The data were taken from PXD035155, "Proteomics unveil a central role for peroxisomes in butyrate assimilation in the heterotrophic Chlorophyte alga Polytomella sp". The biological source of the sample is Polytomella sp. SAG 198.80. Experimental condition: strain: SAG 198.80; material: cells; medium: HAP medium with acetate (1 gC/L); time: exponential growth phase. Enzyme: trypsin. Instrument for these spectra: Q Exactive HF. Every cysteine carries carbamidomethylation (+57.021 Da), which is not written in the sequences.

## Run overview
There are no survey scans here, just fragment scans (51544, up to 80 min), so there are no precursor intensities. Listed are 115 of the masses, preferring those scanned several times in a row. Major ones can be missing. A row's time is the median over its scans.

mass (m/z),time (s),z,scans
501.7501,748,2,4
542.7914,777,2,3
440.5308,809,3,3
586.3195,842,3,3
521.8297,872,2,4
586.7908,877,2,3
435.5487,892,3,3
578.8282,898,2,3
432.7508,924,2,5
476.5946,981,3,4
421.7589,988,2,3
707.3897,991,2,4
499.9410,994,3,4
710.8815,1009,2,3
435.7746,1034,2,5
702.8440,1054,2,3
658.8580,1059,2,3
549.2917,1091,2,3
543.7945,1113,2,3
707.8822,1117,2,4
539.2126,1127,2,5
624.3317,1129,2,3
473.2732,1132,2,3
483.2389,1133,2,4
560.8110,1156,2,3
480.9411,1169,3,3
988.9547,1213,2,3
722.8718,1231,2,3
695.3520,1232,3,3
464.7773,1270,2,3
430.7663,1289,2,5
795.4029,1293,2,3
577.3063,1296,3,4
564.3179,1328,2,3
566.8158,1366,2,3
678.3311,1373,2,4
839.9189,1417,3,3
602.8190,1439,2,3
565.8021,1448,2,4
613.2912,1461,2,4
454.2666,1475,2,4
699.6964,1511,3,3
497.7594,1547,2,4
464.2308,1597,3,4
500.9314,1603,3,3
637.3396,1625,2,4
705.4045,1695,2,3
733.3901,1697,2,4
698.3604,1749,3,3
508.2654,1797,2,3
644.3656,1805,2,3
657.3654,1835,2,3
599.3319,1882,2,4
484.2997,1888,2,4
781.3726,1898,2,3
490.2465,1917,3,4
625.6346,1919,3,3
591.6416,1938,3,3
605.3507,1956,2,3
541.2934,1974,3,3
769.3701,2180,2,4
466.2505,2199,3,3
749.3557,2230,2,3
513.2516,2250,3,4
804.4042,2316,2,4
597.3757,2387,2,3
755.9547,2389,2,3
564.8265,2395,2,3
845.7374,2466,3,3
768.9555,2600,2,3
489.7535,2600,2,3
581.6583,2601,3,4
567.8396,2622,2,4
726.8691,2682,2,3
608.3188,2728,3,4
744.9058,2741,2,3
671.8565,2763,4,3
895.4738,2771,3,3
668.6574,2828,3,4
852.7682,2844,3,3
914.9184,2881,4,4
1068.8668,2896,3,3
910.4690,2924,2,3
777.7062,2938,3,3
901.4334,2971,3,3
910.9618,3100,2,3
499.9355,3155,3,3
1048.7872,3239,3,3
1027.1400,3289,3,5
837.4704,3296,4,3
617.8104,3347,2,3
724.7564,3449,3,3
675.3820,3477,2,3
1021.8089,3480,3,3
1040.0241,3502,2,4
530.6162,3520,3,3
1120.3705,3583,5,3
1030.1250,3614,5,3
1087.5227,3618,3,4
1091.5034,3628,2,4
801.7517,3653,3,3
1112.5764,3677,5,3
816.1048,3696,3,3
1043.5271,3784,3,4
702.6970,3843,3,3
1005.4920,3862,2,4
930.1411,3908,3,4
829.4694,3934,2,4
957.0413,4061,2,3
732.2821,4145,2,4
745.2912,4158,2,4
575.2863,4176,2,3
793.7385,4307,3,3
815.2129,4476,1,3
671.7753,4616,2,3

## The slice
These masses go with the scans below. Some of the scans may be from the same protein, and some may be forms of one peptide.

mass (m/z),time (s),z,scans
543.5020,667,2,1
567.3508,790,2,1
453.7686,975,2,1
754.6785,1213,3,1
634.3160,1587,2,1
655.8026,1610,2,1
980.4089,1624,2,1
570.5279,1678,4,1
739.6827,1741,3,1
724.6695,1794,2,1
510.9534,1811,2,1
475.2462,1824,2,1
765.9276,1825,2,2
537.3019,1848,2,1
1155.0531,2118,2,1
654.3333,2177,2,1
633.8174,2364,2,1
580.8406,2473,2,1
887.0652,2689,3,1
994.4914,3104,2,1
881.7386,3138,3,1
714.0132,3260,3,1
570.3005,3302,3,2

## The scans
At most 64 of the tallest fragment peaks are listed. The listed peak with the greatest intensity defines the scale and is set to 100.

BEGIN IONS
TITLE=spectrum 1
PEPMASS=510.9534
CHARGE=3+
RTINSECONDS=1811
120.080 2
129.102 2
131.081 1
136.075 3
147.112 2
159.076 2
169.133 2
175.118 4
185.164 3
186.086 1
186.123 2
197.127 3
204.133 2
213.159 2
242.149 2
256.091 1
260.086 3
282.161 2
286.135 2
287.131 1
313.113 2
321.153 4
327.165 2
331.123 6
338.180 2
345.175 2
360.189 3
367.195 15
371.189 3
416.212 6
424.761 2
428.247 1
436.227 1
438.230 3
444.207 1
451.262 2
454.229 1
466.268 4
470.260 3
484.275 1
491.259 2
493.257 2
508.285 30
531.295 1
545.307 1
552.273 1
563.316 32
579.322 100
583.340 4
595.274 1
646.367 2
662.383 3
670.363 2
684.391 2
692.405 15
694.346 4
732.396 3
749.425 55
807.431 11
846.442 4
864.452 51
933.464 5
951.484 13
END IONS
Matched peaks:
147.112 y1 +K
204.133 y2 +G
367.195 y3 +Y
466.268 y4 +V
563.316 y5 +P
282.161 y5^2+
662.383 y6 +V
531.295 y10^2+
213.159 b2 +VL
470.260 b4 +EQ
583.340 b5 +L
684.391 b6 +T
129.102 y1-H2O
186.123 y2-H2O
185.164 a2
136.075 imm Y
Leading candidate: VLEQLTGQVPVYGK (99%)
Protein: 50S ribosomal protein L5, chloroplastic (PPAR00522_LOCUS14896, A0A7S0V900, Polytomella parva)

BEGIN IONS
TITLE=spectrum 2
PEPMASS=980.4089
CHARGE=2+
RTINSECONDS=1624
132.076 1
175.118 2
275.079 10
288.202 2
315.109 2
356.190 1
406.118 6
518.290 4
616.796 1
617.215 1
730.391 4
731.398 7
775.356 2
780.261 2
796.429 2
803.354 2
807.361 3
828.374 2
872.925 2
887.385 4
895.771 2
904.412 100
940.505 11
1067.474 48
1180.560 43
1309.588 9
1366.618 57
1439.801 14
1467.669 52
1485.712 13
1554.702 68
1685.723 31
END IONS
Matched peaks:
175.118 y1 +R
288.202 y2 +L
518.290 y4 +TE
807.361 y6 +CE
904.412 y7 +P
1067.474 y8 +Y
1180.560 y9 +L
1309.588 y10 +E
1366.618 y11 +G
1467.669 y12 +T
1554.702 y13 +S
1685.723 y14 +M
275.079 b2 +NC
406.118 b3 +M
780.261 b7
887.385 y7-NH3
617.215 internal PCETE
Leading candidate: NCMSTGELYPCETELR (99%)
Protein: 3-isopropylmalate dehydratase (A6XGU6, Polytomella parva)

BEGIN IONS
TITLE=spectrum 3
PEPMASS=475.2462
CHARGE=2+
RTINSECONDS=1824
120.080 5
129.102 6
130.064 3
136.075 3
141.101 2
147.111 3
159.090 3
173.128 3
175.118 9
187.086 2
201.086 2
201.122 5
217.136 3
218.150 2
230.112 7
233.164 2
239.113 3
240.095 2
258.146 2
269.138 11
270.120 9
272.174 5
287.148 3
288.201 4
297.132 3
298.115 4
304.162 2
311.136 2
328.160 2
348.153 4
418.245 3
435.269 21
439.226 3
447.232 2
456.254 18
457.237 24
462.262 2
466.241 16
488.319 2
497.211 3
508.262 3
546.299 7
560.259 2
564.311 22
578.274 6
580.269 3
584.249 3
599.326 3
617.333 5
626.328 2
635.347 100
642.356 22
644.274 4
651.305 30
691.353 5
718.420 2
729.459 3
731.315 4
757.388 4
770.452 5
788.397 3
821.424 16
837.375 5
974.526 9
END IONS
Matched peaks:
175.118 y1 +R
288.201 y2 +I
435.269 y3 +F
564.311 y4 +E
635.347 y5 +A
821.424 y6 +W
418.245 y3-NH3
546.299 y4-H2O
617.333 y5-H2O
297.132 b2-H2O
298.115 b2-NH3
497.211 b4-H2O
644.274 b5-H2O
287.148 a2
466.241 precursor-H2O^2+
201.086 internal AE
348.153 internal AEF
120.080 imm F
159.090 imm W
Leading candidate: QWAEFIR (99%)
Protein: Uncharacterized protein (PPAR00522_LOCUS20329, A0A7S0YRP4, Polytomella parva)

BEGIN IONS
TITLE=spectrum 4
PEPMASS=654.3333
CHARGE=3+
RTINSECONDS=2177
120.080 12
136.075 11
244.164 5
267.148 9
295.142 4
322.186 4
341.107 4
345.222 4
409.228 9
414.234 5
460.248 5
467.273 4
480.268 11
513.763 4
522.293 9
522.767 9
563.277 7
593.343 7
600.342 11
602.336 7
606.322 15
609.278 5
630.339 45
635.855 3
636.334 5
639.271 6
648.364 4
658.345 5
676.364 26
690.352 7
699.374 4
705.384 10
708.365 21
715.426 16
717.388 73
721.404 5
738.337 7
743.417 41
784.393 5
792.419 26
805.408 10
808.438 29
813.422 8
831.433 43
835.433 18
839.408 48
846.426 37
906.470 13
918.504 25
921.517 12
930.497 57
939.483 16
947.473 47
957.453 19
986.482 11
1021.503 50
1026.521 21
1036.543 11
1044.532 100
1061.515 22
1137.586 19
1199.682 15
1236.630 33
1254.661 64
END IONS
Matched peaks:
244.164 y2 +PK
606.322 y5 +YQA
705.384 y6 +V
792.419 y7 +S
939.483 y8 +F
467.273 b4
630.339 b5 +Y
743.417 b6 +L
906.470 b7 +Y
1021.503 b8 +D
602.336 a5
715.426 a6
636.334 internal PVYLY
120.080 imm F
136.075 imm Y
Leading candidate: NRPVYLYDFSVYQAPK as its M+1 isotope (99%)
Protein: FAE domain-containing protein (PPAR00522_LOCUS4824, A0A7S0USZ2, Polytomella parva)

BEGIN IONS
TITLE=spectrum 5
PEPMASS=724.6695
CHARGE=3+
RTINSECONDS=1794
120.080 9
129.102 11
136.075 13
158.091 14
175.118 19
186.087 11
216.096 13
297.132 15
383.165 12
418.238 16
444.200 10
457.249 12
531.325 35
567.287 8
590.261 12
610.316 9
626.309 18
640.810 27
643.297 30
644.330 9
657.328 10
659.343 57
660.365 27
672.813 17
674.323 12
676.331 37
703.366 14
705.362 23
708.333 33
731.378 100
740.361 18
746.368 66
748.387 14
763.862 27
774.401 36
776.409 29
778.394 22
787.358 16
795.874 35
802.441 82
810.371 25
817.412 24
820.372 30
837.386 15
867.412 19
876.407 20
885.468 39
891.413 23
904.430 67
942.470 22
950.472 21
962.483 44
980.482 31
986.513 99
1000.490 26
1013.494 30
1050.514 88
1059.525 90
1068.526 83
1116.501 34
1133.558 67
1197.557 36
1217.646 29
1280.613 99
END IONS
Matched peaks:
175.118 y1 +R
418.238 y3 +KD
531.325 y4 +I
660.365 y5 +E
802.441 y7 +AA
1050.514 y9 +TM(ox)
1197.557 y10 +M(ox)
672.813 y11^2+ +F
708.333 y12^2+ +A
186.087 b2 +NA
1133.558 y10-CH4SO
676.331 y12-CH4SO^2+
383.165 b4-H2O
810.371 b8-H2O
158.091 a2
120.080 imm F
Leading candidate: NATNVEQAFM(ox)TM(ox)AAEIKDR (99%)
Protein: Uncharacterized protein (PPAR00522_LOCUS4648, A0A7S0UPC8, Polytomella parva)

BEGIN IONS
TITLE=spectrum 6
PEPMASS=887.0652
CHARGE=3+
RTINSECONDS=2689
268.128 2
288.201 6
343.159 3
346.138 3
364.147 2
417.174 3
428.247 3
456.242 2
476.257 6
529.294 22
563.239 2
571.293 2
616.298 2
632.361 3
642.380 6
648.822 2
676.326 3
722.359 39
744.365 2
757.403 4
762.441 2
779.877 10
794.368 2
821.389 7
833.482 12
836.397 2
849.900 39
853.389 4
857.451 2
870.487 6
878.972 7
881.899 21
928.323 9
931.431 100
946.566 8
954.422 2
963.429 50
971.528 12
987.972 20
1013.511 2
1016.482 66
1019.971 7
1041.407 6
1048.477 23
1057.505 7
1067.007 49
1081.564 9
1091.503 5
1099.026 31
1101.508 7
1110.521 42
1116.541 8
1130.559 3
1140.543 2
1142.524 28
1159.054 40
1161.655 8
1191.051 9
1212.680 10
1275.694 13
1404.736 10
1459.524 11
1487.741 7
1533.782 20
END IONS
Matched peaks:
476.257 y4
632.361 y5 +R
648.822 y10^2+
722.359 y11^2+ +F
779.877 y12^2+ +D
853.389 y13^2+ +M(ox)
881.899 y14^2+ +G
963.429 y15^2+ +Y
1019.971 y16^2+ +I
1048.477 y17^2+ +G
1142.524 y19^2+ +ST
1191.051 y20^2+ +P
794.368 y20^3+
954.422 b9
744.365 y6-NH3
857.451 y7-NH3
1116.541 y9-NH3
821.389 y13-CH4SO^2+
849.900 y14-CH4SO^2+
931.431 y15-CH4SO^2+
987.972 y16-CH4SO^2+
1016.482 y17-CH4SO^2+
1110.521 y19-CH4SO^2+
1159.054 y20-CH4SO^2+
343.159 internal PSTG
456.242 internal PSTGI
Leading candidate: YDPSTGIYGM(ox)DFYVCLERPGFR (99%)
Protein: 50S ribosomal protein L5, chloroplastic (PPAR00522_LOCUS14896, A0A7S0V900, Polytomella parva)

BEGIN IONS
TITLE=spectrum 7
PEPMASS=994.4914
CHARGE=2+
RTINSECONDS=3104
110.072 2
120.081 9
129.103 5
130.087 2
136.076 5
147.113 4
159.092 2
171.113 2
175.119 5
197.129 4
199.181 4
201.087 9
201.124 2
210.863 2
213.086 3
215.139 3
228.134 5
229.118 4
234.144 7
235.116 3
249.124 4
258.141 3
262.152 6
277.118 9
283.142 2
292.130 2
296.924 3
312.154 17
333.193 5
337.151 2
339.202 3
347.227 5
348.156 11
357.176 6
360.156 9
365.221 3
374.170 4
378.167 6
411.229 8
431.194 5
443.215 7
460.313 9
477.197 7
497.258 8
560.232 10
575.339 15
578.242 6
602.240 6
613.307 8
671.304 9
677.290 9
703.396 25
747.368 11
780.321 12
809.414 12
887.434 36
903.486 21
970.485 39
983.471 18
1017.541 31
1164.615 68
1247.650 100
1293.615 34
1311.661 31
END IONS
Matched peaks:
147.113 y1 +K
234.144 y2 +S
347.227 y3 +L
460.313 y4 +L
575.339 y5 +D
703.396 y6 +Q
1164.615 y10
1311.661 y11 +M(ox)
201.087 b2 +AE
348.156 b3 +F
477.197 b4 +E
578.242 b5 +T
129.103 y1-H2O
130.087 y1-NH3
560.232 b5-H2O
357.176 internal QDL
360.156 internal FET-H2O
378.167 internal FET
120.081 imm F
Leading candidate: AEFETVM(ox)FNTVQDLLSK (99%)
Protein: FAE domain-containing protein (PPAR00522_LOCUS4824, A0A7S0USZ2, Polytomella parva)

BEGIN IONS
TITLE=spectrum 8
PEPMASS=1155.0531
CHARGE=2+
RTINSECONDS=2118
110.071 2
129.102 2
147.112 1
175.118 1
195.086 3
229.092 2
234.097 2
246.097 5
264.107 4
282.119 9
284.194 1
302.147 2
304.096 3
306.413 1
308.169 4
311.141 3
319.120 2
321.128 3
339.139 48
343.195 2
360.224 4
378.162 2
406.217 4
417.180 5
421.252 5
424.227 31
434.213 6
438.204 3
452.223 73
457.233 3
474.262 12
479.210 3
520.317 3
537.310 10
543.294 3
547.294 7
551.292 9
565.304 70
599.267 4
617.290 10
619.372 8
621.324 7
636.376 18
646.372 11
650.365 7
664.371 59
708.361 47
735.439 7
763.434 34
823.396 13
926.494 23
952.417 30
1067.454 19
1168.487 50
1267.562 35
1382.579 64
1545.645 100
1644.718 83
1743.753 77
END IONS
Matched peaks:
147.112 y1 +K
360.224 y3 +NV
474.262 y4 +N
621.324 y5 +F
708.361 y6 +S
823.396 y7 +D
952.417 y8 +E
1067.454 y9 +D
1168.487 y10 +T
1267.562 y11 +V
1382.579 y12 +D
1545.645 y13 +Y
1644.718 y14 +V
282.119 b3 +GSH
339.139 b4 +G
452.223 b5 +I
565.304 b6 +I
664.371 b7 +V
763.434 b8 +V
926.494 b9 +Y
129.102 y1-H2O
343.195 y3-NH3
457.233 y4-NH3
264.107 b3-H2O
321.128 b4-H2O
434.213 b5-H2O
547.294 b6-H2O
646.372 b7-H2O
311.141 a4
424.227 a5
537.310 a6
636.376 a7
735.439 a8
195.086 internal HG
229.092 internal NN
284.194 internal GII
308.169 internal HGI
378.162 internal VYD
421.252 internal HGII
479.210 internal YDVT
110.071 imm H
Leading candidate: GSHGIIVVYDVTDEDSFNNVK as its M+1 isotope (99%)
Protein: Uncharacterized protein (PPAR00522_LOCUS4648, A0A7S0UPC8, Polytomella parva)

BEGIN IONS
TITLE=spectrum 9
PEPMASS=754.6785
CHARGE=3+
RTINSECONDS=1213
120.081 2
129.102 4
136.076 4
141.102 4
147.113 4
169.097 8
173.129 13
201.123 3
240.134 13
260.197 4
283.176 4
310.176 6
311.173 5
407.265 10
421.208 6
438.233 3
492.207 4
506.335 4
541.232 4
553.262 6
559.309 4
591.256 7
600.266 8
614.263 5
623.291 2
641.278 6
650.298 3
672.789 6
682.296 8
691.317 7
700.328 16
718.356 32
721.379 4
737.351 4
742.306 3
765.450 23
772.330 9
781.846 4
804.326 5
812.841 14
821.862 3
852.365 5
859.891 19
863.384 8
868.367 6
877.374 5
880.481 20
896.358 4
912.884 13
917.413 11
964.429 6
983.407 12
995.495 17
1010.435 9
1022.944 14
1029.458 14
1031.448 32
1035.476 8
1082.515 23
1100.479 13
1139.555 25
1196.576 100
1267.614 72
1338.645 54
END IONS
Matched peaks:
147.113 y1 +K
310.176 y2 +Y
438.233 y3 +Q
553.262 y4 +D
700.328 y5 +F
863.384 y6 +Y
964.429 y7 +T
1035.476 y8 +A
859.891 y13^2+
917.413 y14^2+ +D
1031.448 y16^2+ +NN
201.123 b2 +TV
781.846 b13^2+
912.884 b15^2+ +FD
129.102 y1-H2O
421.208 y3-NH3
1022.944 y16-NH3^2+
641.278 b11-NH3^2+
691.317 b12-H2O^2+
173.129 a2
120.081 imm F
136.076 imm Y
Leading candidate: TVNNDHDRFQATYFDQYK (99%)
Protein: acetate--CoA ligase (A6XGS5, Polytomella parva)
Probable co-eluting peptide: APAAGGSDDGTTVFIK (2+, m/z 753.88): b2 169.097, b3 240.134, y2 260.197, b4 311.173, y3 407.265, y4 506.335, y7 765.450, y9 995.495, b13 1100.479, y11 1139.555, y12 1196.576, y13 1267.614, y14 1338.645

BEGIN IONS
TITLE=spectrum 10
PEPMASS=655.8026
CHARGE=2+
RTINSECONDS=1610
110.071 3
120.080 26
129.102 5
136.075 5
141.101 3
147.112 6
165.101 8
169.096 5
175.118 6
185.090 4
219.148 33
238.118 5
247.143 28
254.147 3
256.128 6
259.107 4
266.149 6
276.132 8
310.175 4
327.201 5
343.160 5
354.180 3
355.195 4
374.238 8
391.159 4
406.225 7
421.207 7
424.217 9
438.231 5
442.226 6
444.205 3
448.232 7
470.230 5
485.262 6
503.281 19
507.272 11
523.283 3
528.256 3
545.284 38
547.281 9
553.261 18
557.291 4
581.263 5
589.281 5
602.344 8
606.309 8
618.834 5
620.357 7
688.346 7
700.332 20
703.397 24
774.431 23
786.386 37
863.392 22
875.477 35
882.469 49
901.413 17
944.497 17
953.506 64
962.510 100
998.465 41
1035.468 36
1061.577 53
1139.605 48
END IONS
Compared with scan 9, the neutral mass is about 951.42 Da lighter. Shared peaks include scan 9's y1, y2, y3, y4, y5, y6 and y8.
Matched peaks:
147.112 y1 +K
310.175 y2 +Y
438.231 y3 +Q
553.261 y4 +D
700.332 y5 +F
863.392 y6 +Y
1035.468 y8 +AT
276.132 b2 +FQ
129.102 y1-H2O
421.207 y3-NH3
259.107 b2-NH3
120.080 imm F
136.075 imm Y
Leading candidate: FQATYFDQYK (99%)
Protein: acetate--CoA ligase (A6XGS5, Polytomella parva)

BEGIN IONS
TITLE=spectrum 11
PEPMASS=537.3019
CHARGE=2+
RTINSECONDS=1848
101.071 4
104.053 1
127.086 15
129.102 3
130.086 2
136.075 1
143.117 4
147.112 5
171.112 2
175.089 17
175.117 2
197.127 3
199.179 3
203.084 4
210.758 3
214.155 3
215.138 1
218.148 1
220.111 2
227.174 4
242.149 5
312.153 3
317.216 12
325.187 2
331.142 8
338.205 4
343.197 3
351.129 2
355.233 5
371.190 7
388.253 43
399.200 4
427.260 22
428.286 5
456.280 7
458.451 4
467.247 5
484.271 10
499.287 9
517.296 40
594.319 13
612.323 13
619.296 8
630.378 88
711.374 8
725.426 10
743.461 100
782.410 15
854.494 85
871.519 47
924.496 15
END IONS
Matched peaks:
147.112 y1 +K
317.216 y3 +GL
388.253 y4 +A
517.296 y5 +E
630.378 y6 +L
743.461 y7 +L
871.519 y8 +Q
203.084 b2 +AM
331.142 b3 +Q
129.102 y1-H2O
130.086 y1-NH3
499.287 y5-H2O
854.494 y8-NH3
427.260 y8-H2O^2+
175.089 a2
143.117 internal GL-CO
171.112 internal GL
199.179 internal LL-CO
214.155 internal QL-CO
227.174 internal LL
242.149 internal QL
355.233 internal QLL
371.190 internal LEAG
484.271 internal QLLE
101.071 imm Q
104.053 imm M
Leading candidate: AMQLLEAGLK (99%)
Protein: 50S ribosomal protein L5, chloroplastic (PPAR00522_LOCUS14896, A0A7S0V900, Polytomella parva)

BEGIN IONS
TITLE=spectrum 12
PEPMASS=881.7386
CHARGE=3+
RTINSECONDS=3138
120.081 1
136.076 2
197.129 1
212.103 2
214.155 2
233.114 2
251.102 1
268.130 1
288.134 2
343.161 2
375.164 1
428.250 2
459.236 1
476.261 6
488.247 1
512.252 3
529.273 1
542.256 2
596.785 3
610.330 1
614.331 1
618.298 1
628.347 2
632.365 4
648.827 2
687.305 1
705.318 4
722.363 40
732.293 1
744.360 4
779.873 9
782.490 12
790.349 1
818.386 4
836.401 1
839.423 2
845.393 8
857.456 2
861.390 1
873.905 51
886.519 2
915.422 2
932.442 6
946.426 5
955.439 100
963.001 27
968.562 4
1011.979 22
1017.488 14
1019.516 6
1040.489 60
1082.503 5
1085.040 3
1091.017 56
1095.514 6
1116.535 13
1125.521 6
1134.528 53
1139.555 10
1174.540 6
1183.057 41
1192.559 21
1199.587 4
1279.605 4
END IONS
Against scan 6, the neutral mass is about 15.98 Da lighter. Shared peaks include that scan's y4, y5, y10^2+, y11^2+ and y12^2+. Moved by the same mass, divided by the ion's charge: that scan's y13^2+ to 845.393, y14^2+ to 873.905, y15^2+ to 955.439, y16^2+ to 1011.979, y17^2+ to 1040.489.
Matched peaks:
476.261 y4
632.365 y5 +R
648.827 y10^2+
722.363 y11^2+ +F
779.873 y12^2+ +D
845.393 y13^2+ +M
873.905 y14^2+ +G
955.439 y15^2+ +Y
1011.979 y16^2+ +I
1040.489 y17^2+ +G
1091.017 y18^2+ +T
1134.528 y19^2+ +S
1183.057 y20^2+ +P
459.236 y4-NH3
857.456 y7-NH3
1017.488 y8-NH3
946.426 y15-H2O^2+
1082.503 y18-NH3^2+
1125.521 y19-H2O^2+
1174.540 y20-NH3^2+
251.102 a2
343.161 internal PSTG
120.081 imm F
136.076 imm Y
Leading candidate: YDPSTGIYGMDFYVCLERPGFR (99%)
Protein: 50S ribosomal protein L5, chloroplastic (PPAR00522_LOCUS14896, A0A7S0V900, Polytomella parva)
Probable co-eluting peptide: QIFGTVPNVGVFDTAYHQTM(ox)PAHAFMYGLPYNLYEEHK (5+, m/z 881.22): y4 542.256, y5 705.318, y7 932.442, y8 1095.514, y9 1192.559

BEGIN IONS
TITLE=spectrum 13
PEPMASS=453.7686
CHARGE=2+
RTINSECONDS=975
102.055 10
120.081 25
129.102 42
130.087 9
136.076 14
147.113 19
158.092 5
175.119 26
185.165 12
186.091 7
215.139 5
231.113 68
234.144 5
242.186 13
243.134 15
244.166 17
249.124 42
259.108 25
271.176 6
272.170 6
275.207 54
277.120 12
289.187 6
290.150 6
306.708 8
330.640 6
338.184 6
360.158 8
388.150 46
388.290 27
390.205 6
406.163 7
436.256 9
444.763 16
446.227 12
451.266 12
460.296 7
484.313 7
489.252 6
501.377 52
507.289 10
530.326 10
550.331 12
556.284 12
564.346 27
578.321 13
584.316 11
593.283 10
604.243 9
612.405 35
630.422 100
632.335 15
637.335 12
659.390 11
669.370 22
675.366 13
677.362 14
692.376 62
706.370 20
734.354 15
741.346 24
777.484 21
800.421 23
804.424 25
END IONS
Matched peaks:
147.113 y1 +K
275.207 y2 +K
388.290 y3 +I
501.377 y4 +L
630.422 y5 +E
777.484 y6 +F
277.120 b2 +EF
406.163 b3 +E
632.335 b5 +LI
129.102 y1-H2O
130.087 y1-NH3
612.405 y5-H2O
306.708 y5-H2O^2+
259.108 b2-H2O
388.150 b3-H2O
102.055 a1
249.124 a2
444.763 precursor-H2O^2+
215.139 internal EL-CO
242.186 internal IK
243.134 internal EL
390.205 internal FEL
484.313 internal ELIK
120.081 imm F
Leading candidate: EFELIKK (99%)
Protein: 50S ribosomal protein L5, chloroplastic (PPAR00522_LOCUS14896, A0A7S0V900, Polytomella parva)

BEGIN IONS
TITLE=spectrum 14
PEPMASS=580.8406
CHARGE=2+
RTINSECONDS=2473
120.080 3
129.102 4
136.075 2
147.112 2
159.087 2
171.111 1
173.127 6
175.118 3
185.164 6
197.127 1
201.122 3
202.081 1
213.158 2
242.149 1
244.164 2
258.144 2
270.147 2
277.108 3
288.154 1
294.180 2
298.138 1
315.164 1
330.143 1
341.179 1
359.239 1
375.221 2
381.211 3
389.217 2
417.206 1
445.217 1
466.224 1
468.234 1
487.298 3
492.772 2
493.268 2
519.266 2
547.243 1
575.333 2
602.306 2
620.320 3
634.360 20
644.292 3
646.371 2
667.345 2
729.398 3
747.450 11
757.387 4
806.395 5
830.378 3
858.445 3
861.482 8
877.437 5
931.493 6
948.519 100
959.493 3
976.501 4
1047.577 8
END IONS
Matched peaks:
175.118 y1 +R
359.239 y3 +LA
487.298 y4 +Q
634.360 y5 +F
747.450 y6 +L
861.482 y7 +N
948.519 y8 +S
1047.577 y9 +V
213.158 b2 +LV
931.493 y8-NH3
185.164 a2
202.081 internal SN
242.149 internal QL
315.164 internal SNL
389.217 internal LFQ
120.080 imm F
Leading candidate: LVSNLFQLAR (99%)
Protein: vesicle-fusing ATPase (PPAR00522_LOCUS14948, A0A7S0V592, Polytomella parva)

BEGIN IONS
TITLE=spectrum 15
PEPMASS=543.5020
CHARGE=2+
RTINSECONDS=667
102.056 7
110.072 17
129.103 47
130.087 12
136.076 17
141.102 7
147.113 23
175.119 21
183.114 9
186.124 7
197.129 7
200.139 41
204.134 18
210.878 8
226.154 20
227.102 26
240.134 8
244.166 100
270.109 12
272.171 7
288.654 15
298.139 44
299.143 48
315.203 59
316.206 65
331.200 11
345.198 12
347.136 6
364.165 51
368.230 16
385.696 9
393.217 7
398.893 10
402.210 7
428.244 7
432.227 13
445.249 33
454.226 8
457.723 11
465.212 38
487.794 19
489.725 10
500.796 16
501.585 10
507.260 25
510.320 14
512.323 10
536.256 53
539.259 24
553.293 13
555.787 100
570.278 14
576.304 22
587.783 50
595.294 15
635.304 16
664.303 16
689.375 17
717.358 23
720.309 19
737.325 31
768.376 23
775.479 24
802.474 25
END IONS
Matched peaks: no ion series assigned
Leading candidate: unidentified

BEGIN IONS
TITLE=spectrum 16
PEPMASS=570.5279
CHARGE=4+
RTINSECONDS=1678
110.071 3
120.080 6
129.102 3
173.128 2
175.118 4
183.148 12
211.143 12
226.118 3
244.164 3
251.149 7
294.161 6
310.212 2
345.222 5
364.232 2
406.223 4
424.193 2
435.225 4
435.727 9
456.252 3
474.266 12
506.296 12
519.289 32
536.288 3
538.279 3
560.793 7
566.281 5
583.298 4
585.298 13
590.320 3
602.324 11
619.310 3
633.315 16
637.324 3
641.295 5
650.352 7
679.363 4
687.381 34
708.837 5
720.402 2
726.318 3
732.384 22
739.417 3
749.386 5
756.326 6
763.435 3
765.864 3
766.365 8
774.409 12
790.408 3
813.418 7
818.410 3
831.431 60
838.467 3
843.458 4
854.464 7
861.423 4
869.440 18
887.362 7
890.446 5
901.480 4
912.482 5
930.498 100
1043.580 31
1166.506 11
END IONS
Matched peaks:
175.118 y1 +R
345.222 y3 +LG
474.266 y4 +E
602.324 y5 +Q
749.386 y6 +F
251.149 b2 +IH
364.232 b3 +L
536.288 b5 +GD
637.324 b6 +T
765.864 b14^2+
456.252 y4-H2O
585.298 y5-NH3
424.193 y7-NH3^2+
619.310 b6-H2O
110.071 imm H
120.080 imm F
Leading candidate: IHLGDTPHTLTNDDFQELGR (90%)
Protein: vesicle-fusing ATPase (PPAR00522_LOCUS14948, A0A7S0V592, Polytomella parva)

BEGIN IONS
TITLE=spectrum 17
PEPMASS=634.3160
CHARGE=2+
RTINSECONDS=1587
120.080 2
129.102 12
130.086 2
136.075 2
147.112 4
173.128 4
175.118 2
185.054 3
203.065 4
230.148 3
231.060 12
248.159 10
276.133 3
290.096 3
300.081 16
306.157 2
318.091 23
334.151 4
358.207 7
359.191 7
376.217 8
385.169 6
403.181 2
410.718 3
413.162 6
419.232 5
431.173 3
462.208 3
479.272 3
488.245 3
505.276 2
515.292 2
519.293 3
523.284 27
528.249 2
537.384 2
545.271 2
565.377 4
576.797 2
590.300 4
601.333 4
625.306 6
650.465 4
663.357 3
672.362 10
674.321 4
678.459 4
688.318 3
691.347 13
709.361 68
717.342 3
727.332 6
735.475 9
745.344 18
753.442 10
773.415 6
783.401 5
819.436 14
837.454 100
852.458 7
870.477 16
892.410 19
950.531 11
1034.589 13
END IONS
Matched peaks:
147.112 y1 +K
248.159 y2 +T
376.217 y3 +Q
523.284 y4 +F
709.361 y5 +W
837.454 y6 +K
419.232 y6^2+
950.531 y7 +I
519.293 y8^2+ +S
576.797 y9^2+ +D
231.060 b2 +DD
318.091 b3 +S
431.173 b4 +I
745.344 b6 +KW
892.410 b7 +F
129.102 y1-H2O
130.086 y1-NH3
230.148 y2-H2O
358.207 y3-H2O
359.191 y3-NH3
505.276 y4-H2O
691.347 y5-H2O
410.718 y6-NH3^2+
300.081 b3-H2O
413.162 b4-H2O
727.332 b6-H2O
203.065 a2
290.096 a3
403.181 a4
625.306 precursor-H2O^2+
276.133 internal FQ
306.157 internal WF-CO
334.151 internal WF
462.208 internal WFQ
515.292 internal SIKW
590.300 internal KWFQ
120.080 imm F
Leading candidate: DDSIKWFQTK (99%)
Protein: 50S ribosomal protein L5, chloroplastic (PPAR00522_LOCUS14896, A0A7S0V900, Polytomella parva)

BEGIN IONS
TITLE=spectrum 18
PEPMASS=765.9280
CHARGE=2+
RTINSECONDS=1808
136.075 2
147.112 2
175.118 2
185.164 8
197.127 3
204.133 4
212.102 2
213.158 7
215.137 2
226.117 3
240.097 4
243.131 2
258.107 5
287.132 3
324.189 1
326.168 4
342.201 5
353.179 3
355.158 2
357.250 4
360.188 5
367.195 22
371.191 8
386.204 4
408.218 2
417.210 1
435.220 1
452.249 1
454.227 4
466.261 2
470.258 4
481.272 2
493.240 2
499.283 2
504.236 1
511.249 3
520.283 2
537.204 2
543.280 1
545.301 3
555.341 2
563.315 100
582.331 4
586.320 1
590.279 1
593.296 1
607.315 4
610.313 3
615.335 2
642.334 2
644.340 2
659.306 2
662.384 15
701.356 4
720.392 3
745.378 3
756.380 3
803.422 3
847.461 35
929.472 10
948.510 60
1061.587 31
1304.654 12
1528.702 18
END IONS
The same neutral mass as scan 1, in a different charge state and at about the same time. The peaks in common include that scan's b2, b4, y1, y2, y3, y4, y5 and y6.
Matched peaks:
147.112 y1 +K
204.133 y2 +G
367.195 y3 +Y
466.261 y4 +V
563.315 y5 +P
662.384 y6 +V
847.461 y8 +GQ
948.510 y9 +T
1061.587 y10 +L
213.158 b2 +VL
342.201 b3 +E
470.258 b4 +Q
586.320 y11-H2O^2+
324.189 b3-H2O
452.249 b4-H2O
185.164 a2
197.127 internal VP
215.137 internal LT
240.097 internal EQ-H2O
243.131 internal LE
258.107 internal EQ
287.132 internal TGQ
353.179 internal LEQ-H2O
360.188 internal PVY
371.191 internal LEQ
386.204 internal TGQV
417.210 internal PVYG
136.075 imm Y
Leading candidate: VLEQLTGQVPVYGK (99%)
Protein: 50S ribosomal protein L5, chloroplastic (PPAR00522_LOCUS14896, A0A7S0V900, Polytomella parva)

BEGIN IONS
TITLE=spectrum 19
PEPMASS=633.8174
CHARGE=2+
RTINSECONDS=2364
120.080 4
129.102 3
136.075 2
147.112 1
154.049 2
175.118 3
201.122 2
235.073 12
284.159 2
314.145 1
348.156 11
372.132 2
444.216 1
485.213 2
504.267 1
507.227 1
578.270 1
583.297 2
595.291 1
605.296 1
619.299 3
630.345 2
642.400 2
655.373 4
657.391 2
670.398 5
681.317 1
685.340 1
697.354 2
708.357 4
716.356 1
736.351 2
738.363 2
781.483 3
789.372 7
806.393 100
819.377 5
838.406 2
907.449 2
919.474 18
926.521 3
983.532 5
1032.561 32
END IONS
Matched peaks:
175.118 y1 +R
595.291 y4 +CLF
806.393 y6 +PN
919.474 y7 +L
1032.561 y8 +L
235.073 b2 +SM(ox)
348.156 b3 +L
578.270 y4-NH3
789.372 y6-NH3
284.159 b3-CH4SO
372.132 internal PNC
485.213 internal LPNC
120.080 imm F
Leading candidate: SM(ox)LLPNCLFR (99%)
Protein: FAE domain-containing protein (PPAR00522_LOCUS4824, A0A7S0USZ2, Polytomella parva)

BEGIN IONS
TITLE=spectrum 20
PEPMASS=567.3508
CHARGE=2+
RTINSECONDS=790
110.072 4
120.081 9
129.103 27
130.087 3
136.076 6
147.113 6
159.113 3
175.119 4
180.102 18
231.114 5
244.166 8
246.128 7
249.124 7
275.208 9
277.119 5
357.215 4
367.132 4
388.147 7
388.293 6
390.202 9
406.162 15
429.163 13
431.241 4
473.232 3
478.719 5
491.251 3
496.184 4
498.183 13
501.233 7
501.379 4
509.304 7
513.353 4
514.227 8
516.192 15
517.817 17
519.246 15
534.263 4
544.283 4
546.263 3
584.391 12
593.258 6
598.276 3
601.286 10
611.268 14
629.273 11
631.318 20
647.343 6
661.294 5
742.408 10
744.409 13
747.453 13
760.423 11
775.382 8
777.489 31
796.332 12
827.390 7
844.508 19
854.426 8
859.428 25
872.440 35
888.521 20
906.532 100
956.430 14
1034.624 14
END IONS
Relative to scan 13, the neutral mass is about 227.16 Da heavier. Shared peaks include scan 13's y1, y2, y3, y4 and y6.
Matched peaks:
147.113 y1 +K
275.208 y2 +K
388.293 y3 +I
501.379 y4 +L
777.489 y6 +FE
906.532 y7 +E
1034.624 y8 +K
517.817 y8^2+
357.215 b3 +VKE
129.103 y1-H2O
130.087 y1-NH3
888.521 y7-H2O
509.304 y8-NH3^2+
390.202 internal FEL
406.162 internal EFE
519.246 internal EFEL
120.081 imm F
Leading candidate: VKEFELIKK (99%)
Protein: 50S ribosomal protein L5, chloroplastic (PPAR00522_LOCUS14896, A0A7S0V900, Polytomella parva)

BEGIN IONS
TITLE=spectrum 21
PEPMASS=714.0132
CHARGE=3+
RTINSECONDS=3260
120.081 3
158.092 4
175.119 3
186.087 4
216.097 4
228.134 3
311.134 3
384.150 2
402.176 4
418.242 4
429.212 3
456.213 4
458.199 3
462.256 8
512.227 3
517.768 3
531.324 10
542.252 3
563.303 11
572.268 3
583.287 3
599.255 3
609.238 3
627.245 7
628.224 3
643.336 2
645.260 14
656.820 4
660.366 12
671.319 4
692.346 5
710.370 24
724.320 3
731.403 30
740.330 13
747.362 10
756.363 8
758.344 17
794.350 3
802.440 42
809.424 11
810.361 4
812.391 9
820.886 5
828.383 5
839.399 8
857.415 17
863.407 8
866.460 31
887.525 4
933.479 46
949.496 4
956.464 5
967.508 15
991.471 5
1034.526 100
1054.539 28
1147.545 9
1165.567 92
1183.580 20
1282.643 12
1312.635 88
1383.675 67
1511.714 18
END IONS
Relative to scan 5, the neutral mass is about 31.97 Da lighter. Recurring here: scan 5's b2, y1, y3, y4, y5 and y7. Moved by the same mass, divided by the ion's charge: scan 5's y10 to 1165.567, y11^2+ to 656.820, y12^2+ to 692.346.
Matched peaks:
175.119 y1 +R
418.242 y3 +KD
531.324 y4 +I
660.366 y5 +E
731.403 y6 +A
802.440 y7 +A
933.479 y8 +M
1034.526 y9 +T
517.768 y9^2+
1165.567 y10 +M
583.287 y10^2+
1312.635 y11 +F
656.820 y11^2+
1383.675 y12 +A
692.346 y12^2+
756.363 y13^2+ +Q
820.886 y14^2+ +E
186.087 b2 +NA
828.383 b8
643.336 y5-NH3
747.362 y13-H2O^2+
384.150 b4-NH3
158.092 a2
216.097 internal TN
120.081 imm F
Leading candidate: NATNVEQAFMTMAAEIKDR (99%)
Protein: Uncharacterized protein (PPAR00522_LOCUS4648, A0A7S0UPC8, Polytomella parva)

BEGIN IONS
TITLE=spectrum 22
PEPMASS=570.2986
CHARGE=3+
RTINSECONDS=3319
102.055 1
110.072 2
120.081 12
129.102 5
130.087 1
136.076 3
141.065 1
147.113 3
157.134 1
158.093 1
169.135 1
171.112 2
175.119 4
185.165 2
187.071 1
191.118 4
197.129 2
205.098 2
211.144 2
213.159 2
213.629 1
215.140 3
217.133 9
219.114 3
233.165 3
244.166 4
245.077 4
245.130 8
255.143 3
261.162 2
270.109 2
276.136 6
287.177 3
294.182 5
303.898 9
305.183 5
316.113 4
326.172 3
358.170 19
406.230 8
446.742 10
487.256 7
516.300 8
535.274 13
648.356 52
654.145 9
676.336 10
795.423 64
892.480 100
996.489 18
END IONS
Matched peaks:
147.113 y1 +K
305.183 y3 +SA
406.230 y4 +T
535.274 y5 +E
648.356 y6 +L
795.423 y7 +F
892.480 y8 +P
446.742 y8^2+
219.114 b2 +AF
129.102 y1-H2O
130.087 y1-NH3
191.118 a2
171.112 internal IG
187.071 internal AD
211.144 internal IP
217.133 internal PF-CO
233.165 internal FL-CO
245.077 internal DE
245.130 internal PF
261.162 internal FL
316.113 internal ADE
487.256 internal PFLE
102.055 imm E
120.081 imm F
Leading candidate: AFADEIGIPFLETSAK (99%)
Protein: Uncharacterized protein (PPAR00522_LOCUS4648, A0A7S0UPC8, Polytomella parva)

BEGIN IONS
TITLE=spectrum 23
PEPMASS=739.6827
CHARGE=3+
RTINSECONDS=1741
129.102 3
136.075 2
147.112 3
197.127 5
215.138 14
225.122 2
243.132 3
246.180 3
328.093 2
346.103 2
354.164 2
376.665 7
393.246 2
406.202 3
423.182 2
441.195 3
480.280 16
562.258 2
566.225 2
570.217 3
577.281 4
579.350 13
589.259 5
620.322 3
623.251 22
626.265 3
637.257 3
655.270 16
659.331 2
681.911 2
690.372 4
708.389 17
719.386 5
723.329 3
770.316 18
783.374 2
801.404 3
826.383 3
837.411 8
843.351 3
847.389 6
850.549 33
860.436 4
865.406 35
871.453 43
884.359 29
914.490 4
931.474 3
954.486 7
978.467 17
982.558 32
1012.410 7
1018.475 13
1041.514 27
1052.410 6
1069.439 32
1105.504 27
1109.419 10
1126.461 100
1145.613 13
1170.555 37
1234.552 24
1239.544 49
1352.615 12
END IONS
Matched peaks:
406.202 y4
566.225 y5 +C
623.251 y6 +G
770.316 y7 +F
884.359 y8 +N
1012.410 y9 +Q
1069.439 y10 +G
1126.461 y11 +G
1239.544 y12 +I
1352.615 y13 +I
655.270 b5
376.665 b6^2+ +P
865.406 b7 +I
1052.410 y10-NH3
637.257 b5-H2O
801.404 b7-CH4SO
847.389 b7-H2O
914.490 b8-CH4SO
837.411 a7
136.075 imm Y
Leading candidate: M(ox)KTDYPIIIGGQNFGCGSSR (99%)
Protein: 3-isopropylmalate dehydratase (A6XGU6, Polytomella parva)
Probable co-eluting peptide: EIESM(ox)YEVSFVK (2+, m/z 738.85): y1 147.112, b2 243.132, y2 246.180, y3 393.246, y4 480.280, y5 579.350, y6 708.389, y7 871.453, y10 1234.552

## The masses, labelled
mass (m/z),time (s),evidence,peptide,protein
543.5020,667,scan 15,unknown,-
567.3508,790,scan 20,VKEFELIKK,"50S ribosomal protein L5, chloroplastic (A0A7S0V900)"
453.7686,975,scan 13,EFELIKK,"50S ribosomal protein L5, chloroplastic (A0A7S0V900)"
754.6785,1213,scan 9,TVNNDHDRFQATYFDQYK,acetate--CoA ligase (A6XGS5)
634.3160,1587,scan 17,DDSIKWFQTK,"50S ribosomal protein L5, chloroplastic (A0A7S0V900)"
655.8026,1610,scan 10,FQATYFDQYK,acetate--CoA ligase (A6XGS5)
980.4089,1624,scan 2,NCMSTGELYPCETELR,3-isopropylmalate dehydratase (A6XGU6)
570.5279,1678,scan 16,IHLGDTPHTLTNDDFQELGR,vesicle-fusing ATPase (A0A7S0V592)
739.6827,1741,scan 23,M(ox)KTDYPIIIGGQNFGCGSSR,3-isopropylmalate dehydratase (A6XGU6)
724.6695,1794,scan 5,NATNVEQAFM(ox)TM(ox)AAEIKDR,Uncharacterized protein (A0A7S0UPC8)
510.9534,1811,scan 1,VLEQLTGQVPVYGK,"50S ribosomal protein L5, chloroplastic (A0A7S0V900)"
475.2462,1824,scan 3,QWAEFIR,Uncharacterized protein (A0A7S0YRP4)
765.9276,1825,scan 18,VLEQLTGQVPVYGK,"50S ribosomal protein L5, chloroplastic (A0A7S0V900)"
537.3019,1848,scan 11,AMQLLEAGLK,"50S ribosomal protein L5, chloroplastic (A0A7S0V900)"
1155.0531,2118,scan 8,GSHGIIVVYDVTDEDSFNNVK as its M+1 isotope,Uncharacterized protein (A0A7S0UPC8)
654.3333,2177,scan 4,NRPVYLYDFSVYQAPK as its M+1 isotope,FAE domain-containing protein (A0A7S0USZ2)
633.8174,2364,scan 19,SM(ox)LLPNCLFR,FAE domain-containing protein (A0A7S0USZ2)
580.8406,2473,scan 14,LVSNLFQLAR,vesicle-fusing ATPase (A0A7S0V592)
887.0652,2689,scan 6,YDPSTGIYGM(ox)DFYVCLERPGFR,"50S ribosomal protein L5, chloroplastic (A0A7S0V900)"
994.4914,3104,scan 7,AEFETVM(ox)FNTVQDLLSK,FAE domain-containing protein (A0A7S0USZ2)
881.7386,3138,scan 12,YDPSTGIYGMDFYVCLERPGFR,"50S ribosomal protein L5, chloroplastic (A0A7S0V900)"
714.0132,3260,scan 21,NATNVEQAFMTMAAEIKDR,Uncharacterized protein (A0A7S0UPC8)
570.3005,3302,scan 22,AFADEIGIPFLETSAK,Uncharacterized protein (A0A7S0UPC8)

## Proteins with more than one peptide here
- Scans 1, 6, 11, 12, 13, 17, 18 and 20: 6 peptides of 50S ribosomal protein L5, chloroplastic (PPAR00522_LOCUS14896, A0A7S0V900, Polytomella parva). These scans cover residues 35-48, 75-93, 115-136 and 156-165 of its 177 residues.
- Scans 2 and 23: 2 peptides of 3-isopropylmalate dehydratase (A6XGU6, Polytomella parva). These scans cover residues 62-81 and 108-123 of its 182 residues.
- Scans 4, 7 and 19: 3 peptides of FAE domain-containing protein (PPAR00522_LOCUS4824, A0A7S0USZ2, Polytomella parva). These scans cover residues 105-120, 180-196 and 285-294 of its 300 residues.
- Scans 5, 8, 21 and 22: 3 peptides of Uncharacterized protein (PPAR00522_LOCUS4648, A0A7S0UPC8, Polytomella parva). These scans cover residues 80-100 and 138-172 of its 204 residues.
- Scans 9 and 10: 2 peptides of acetate--CoA ligase (A6XGS5, Polytomella parva). These scans cover residues 68-85 of its 239 residues.
- Scans 14 and 16: 2 peptides of vesicle-fusing ATPase (PPAR00522_LOCUS14948, A0A7S0V592, Polytomella parva). These scans cover residues 208-217 and 305-324 of its 435 residues.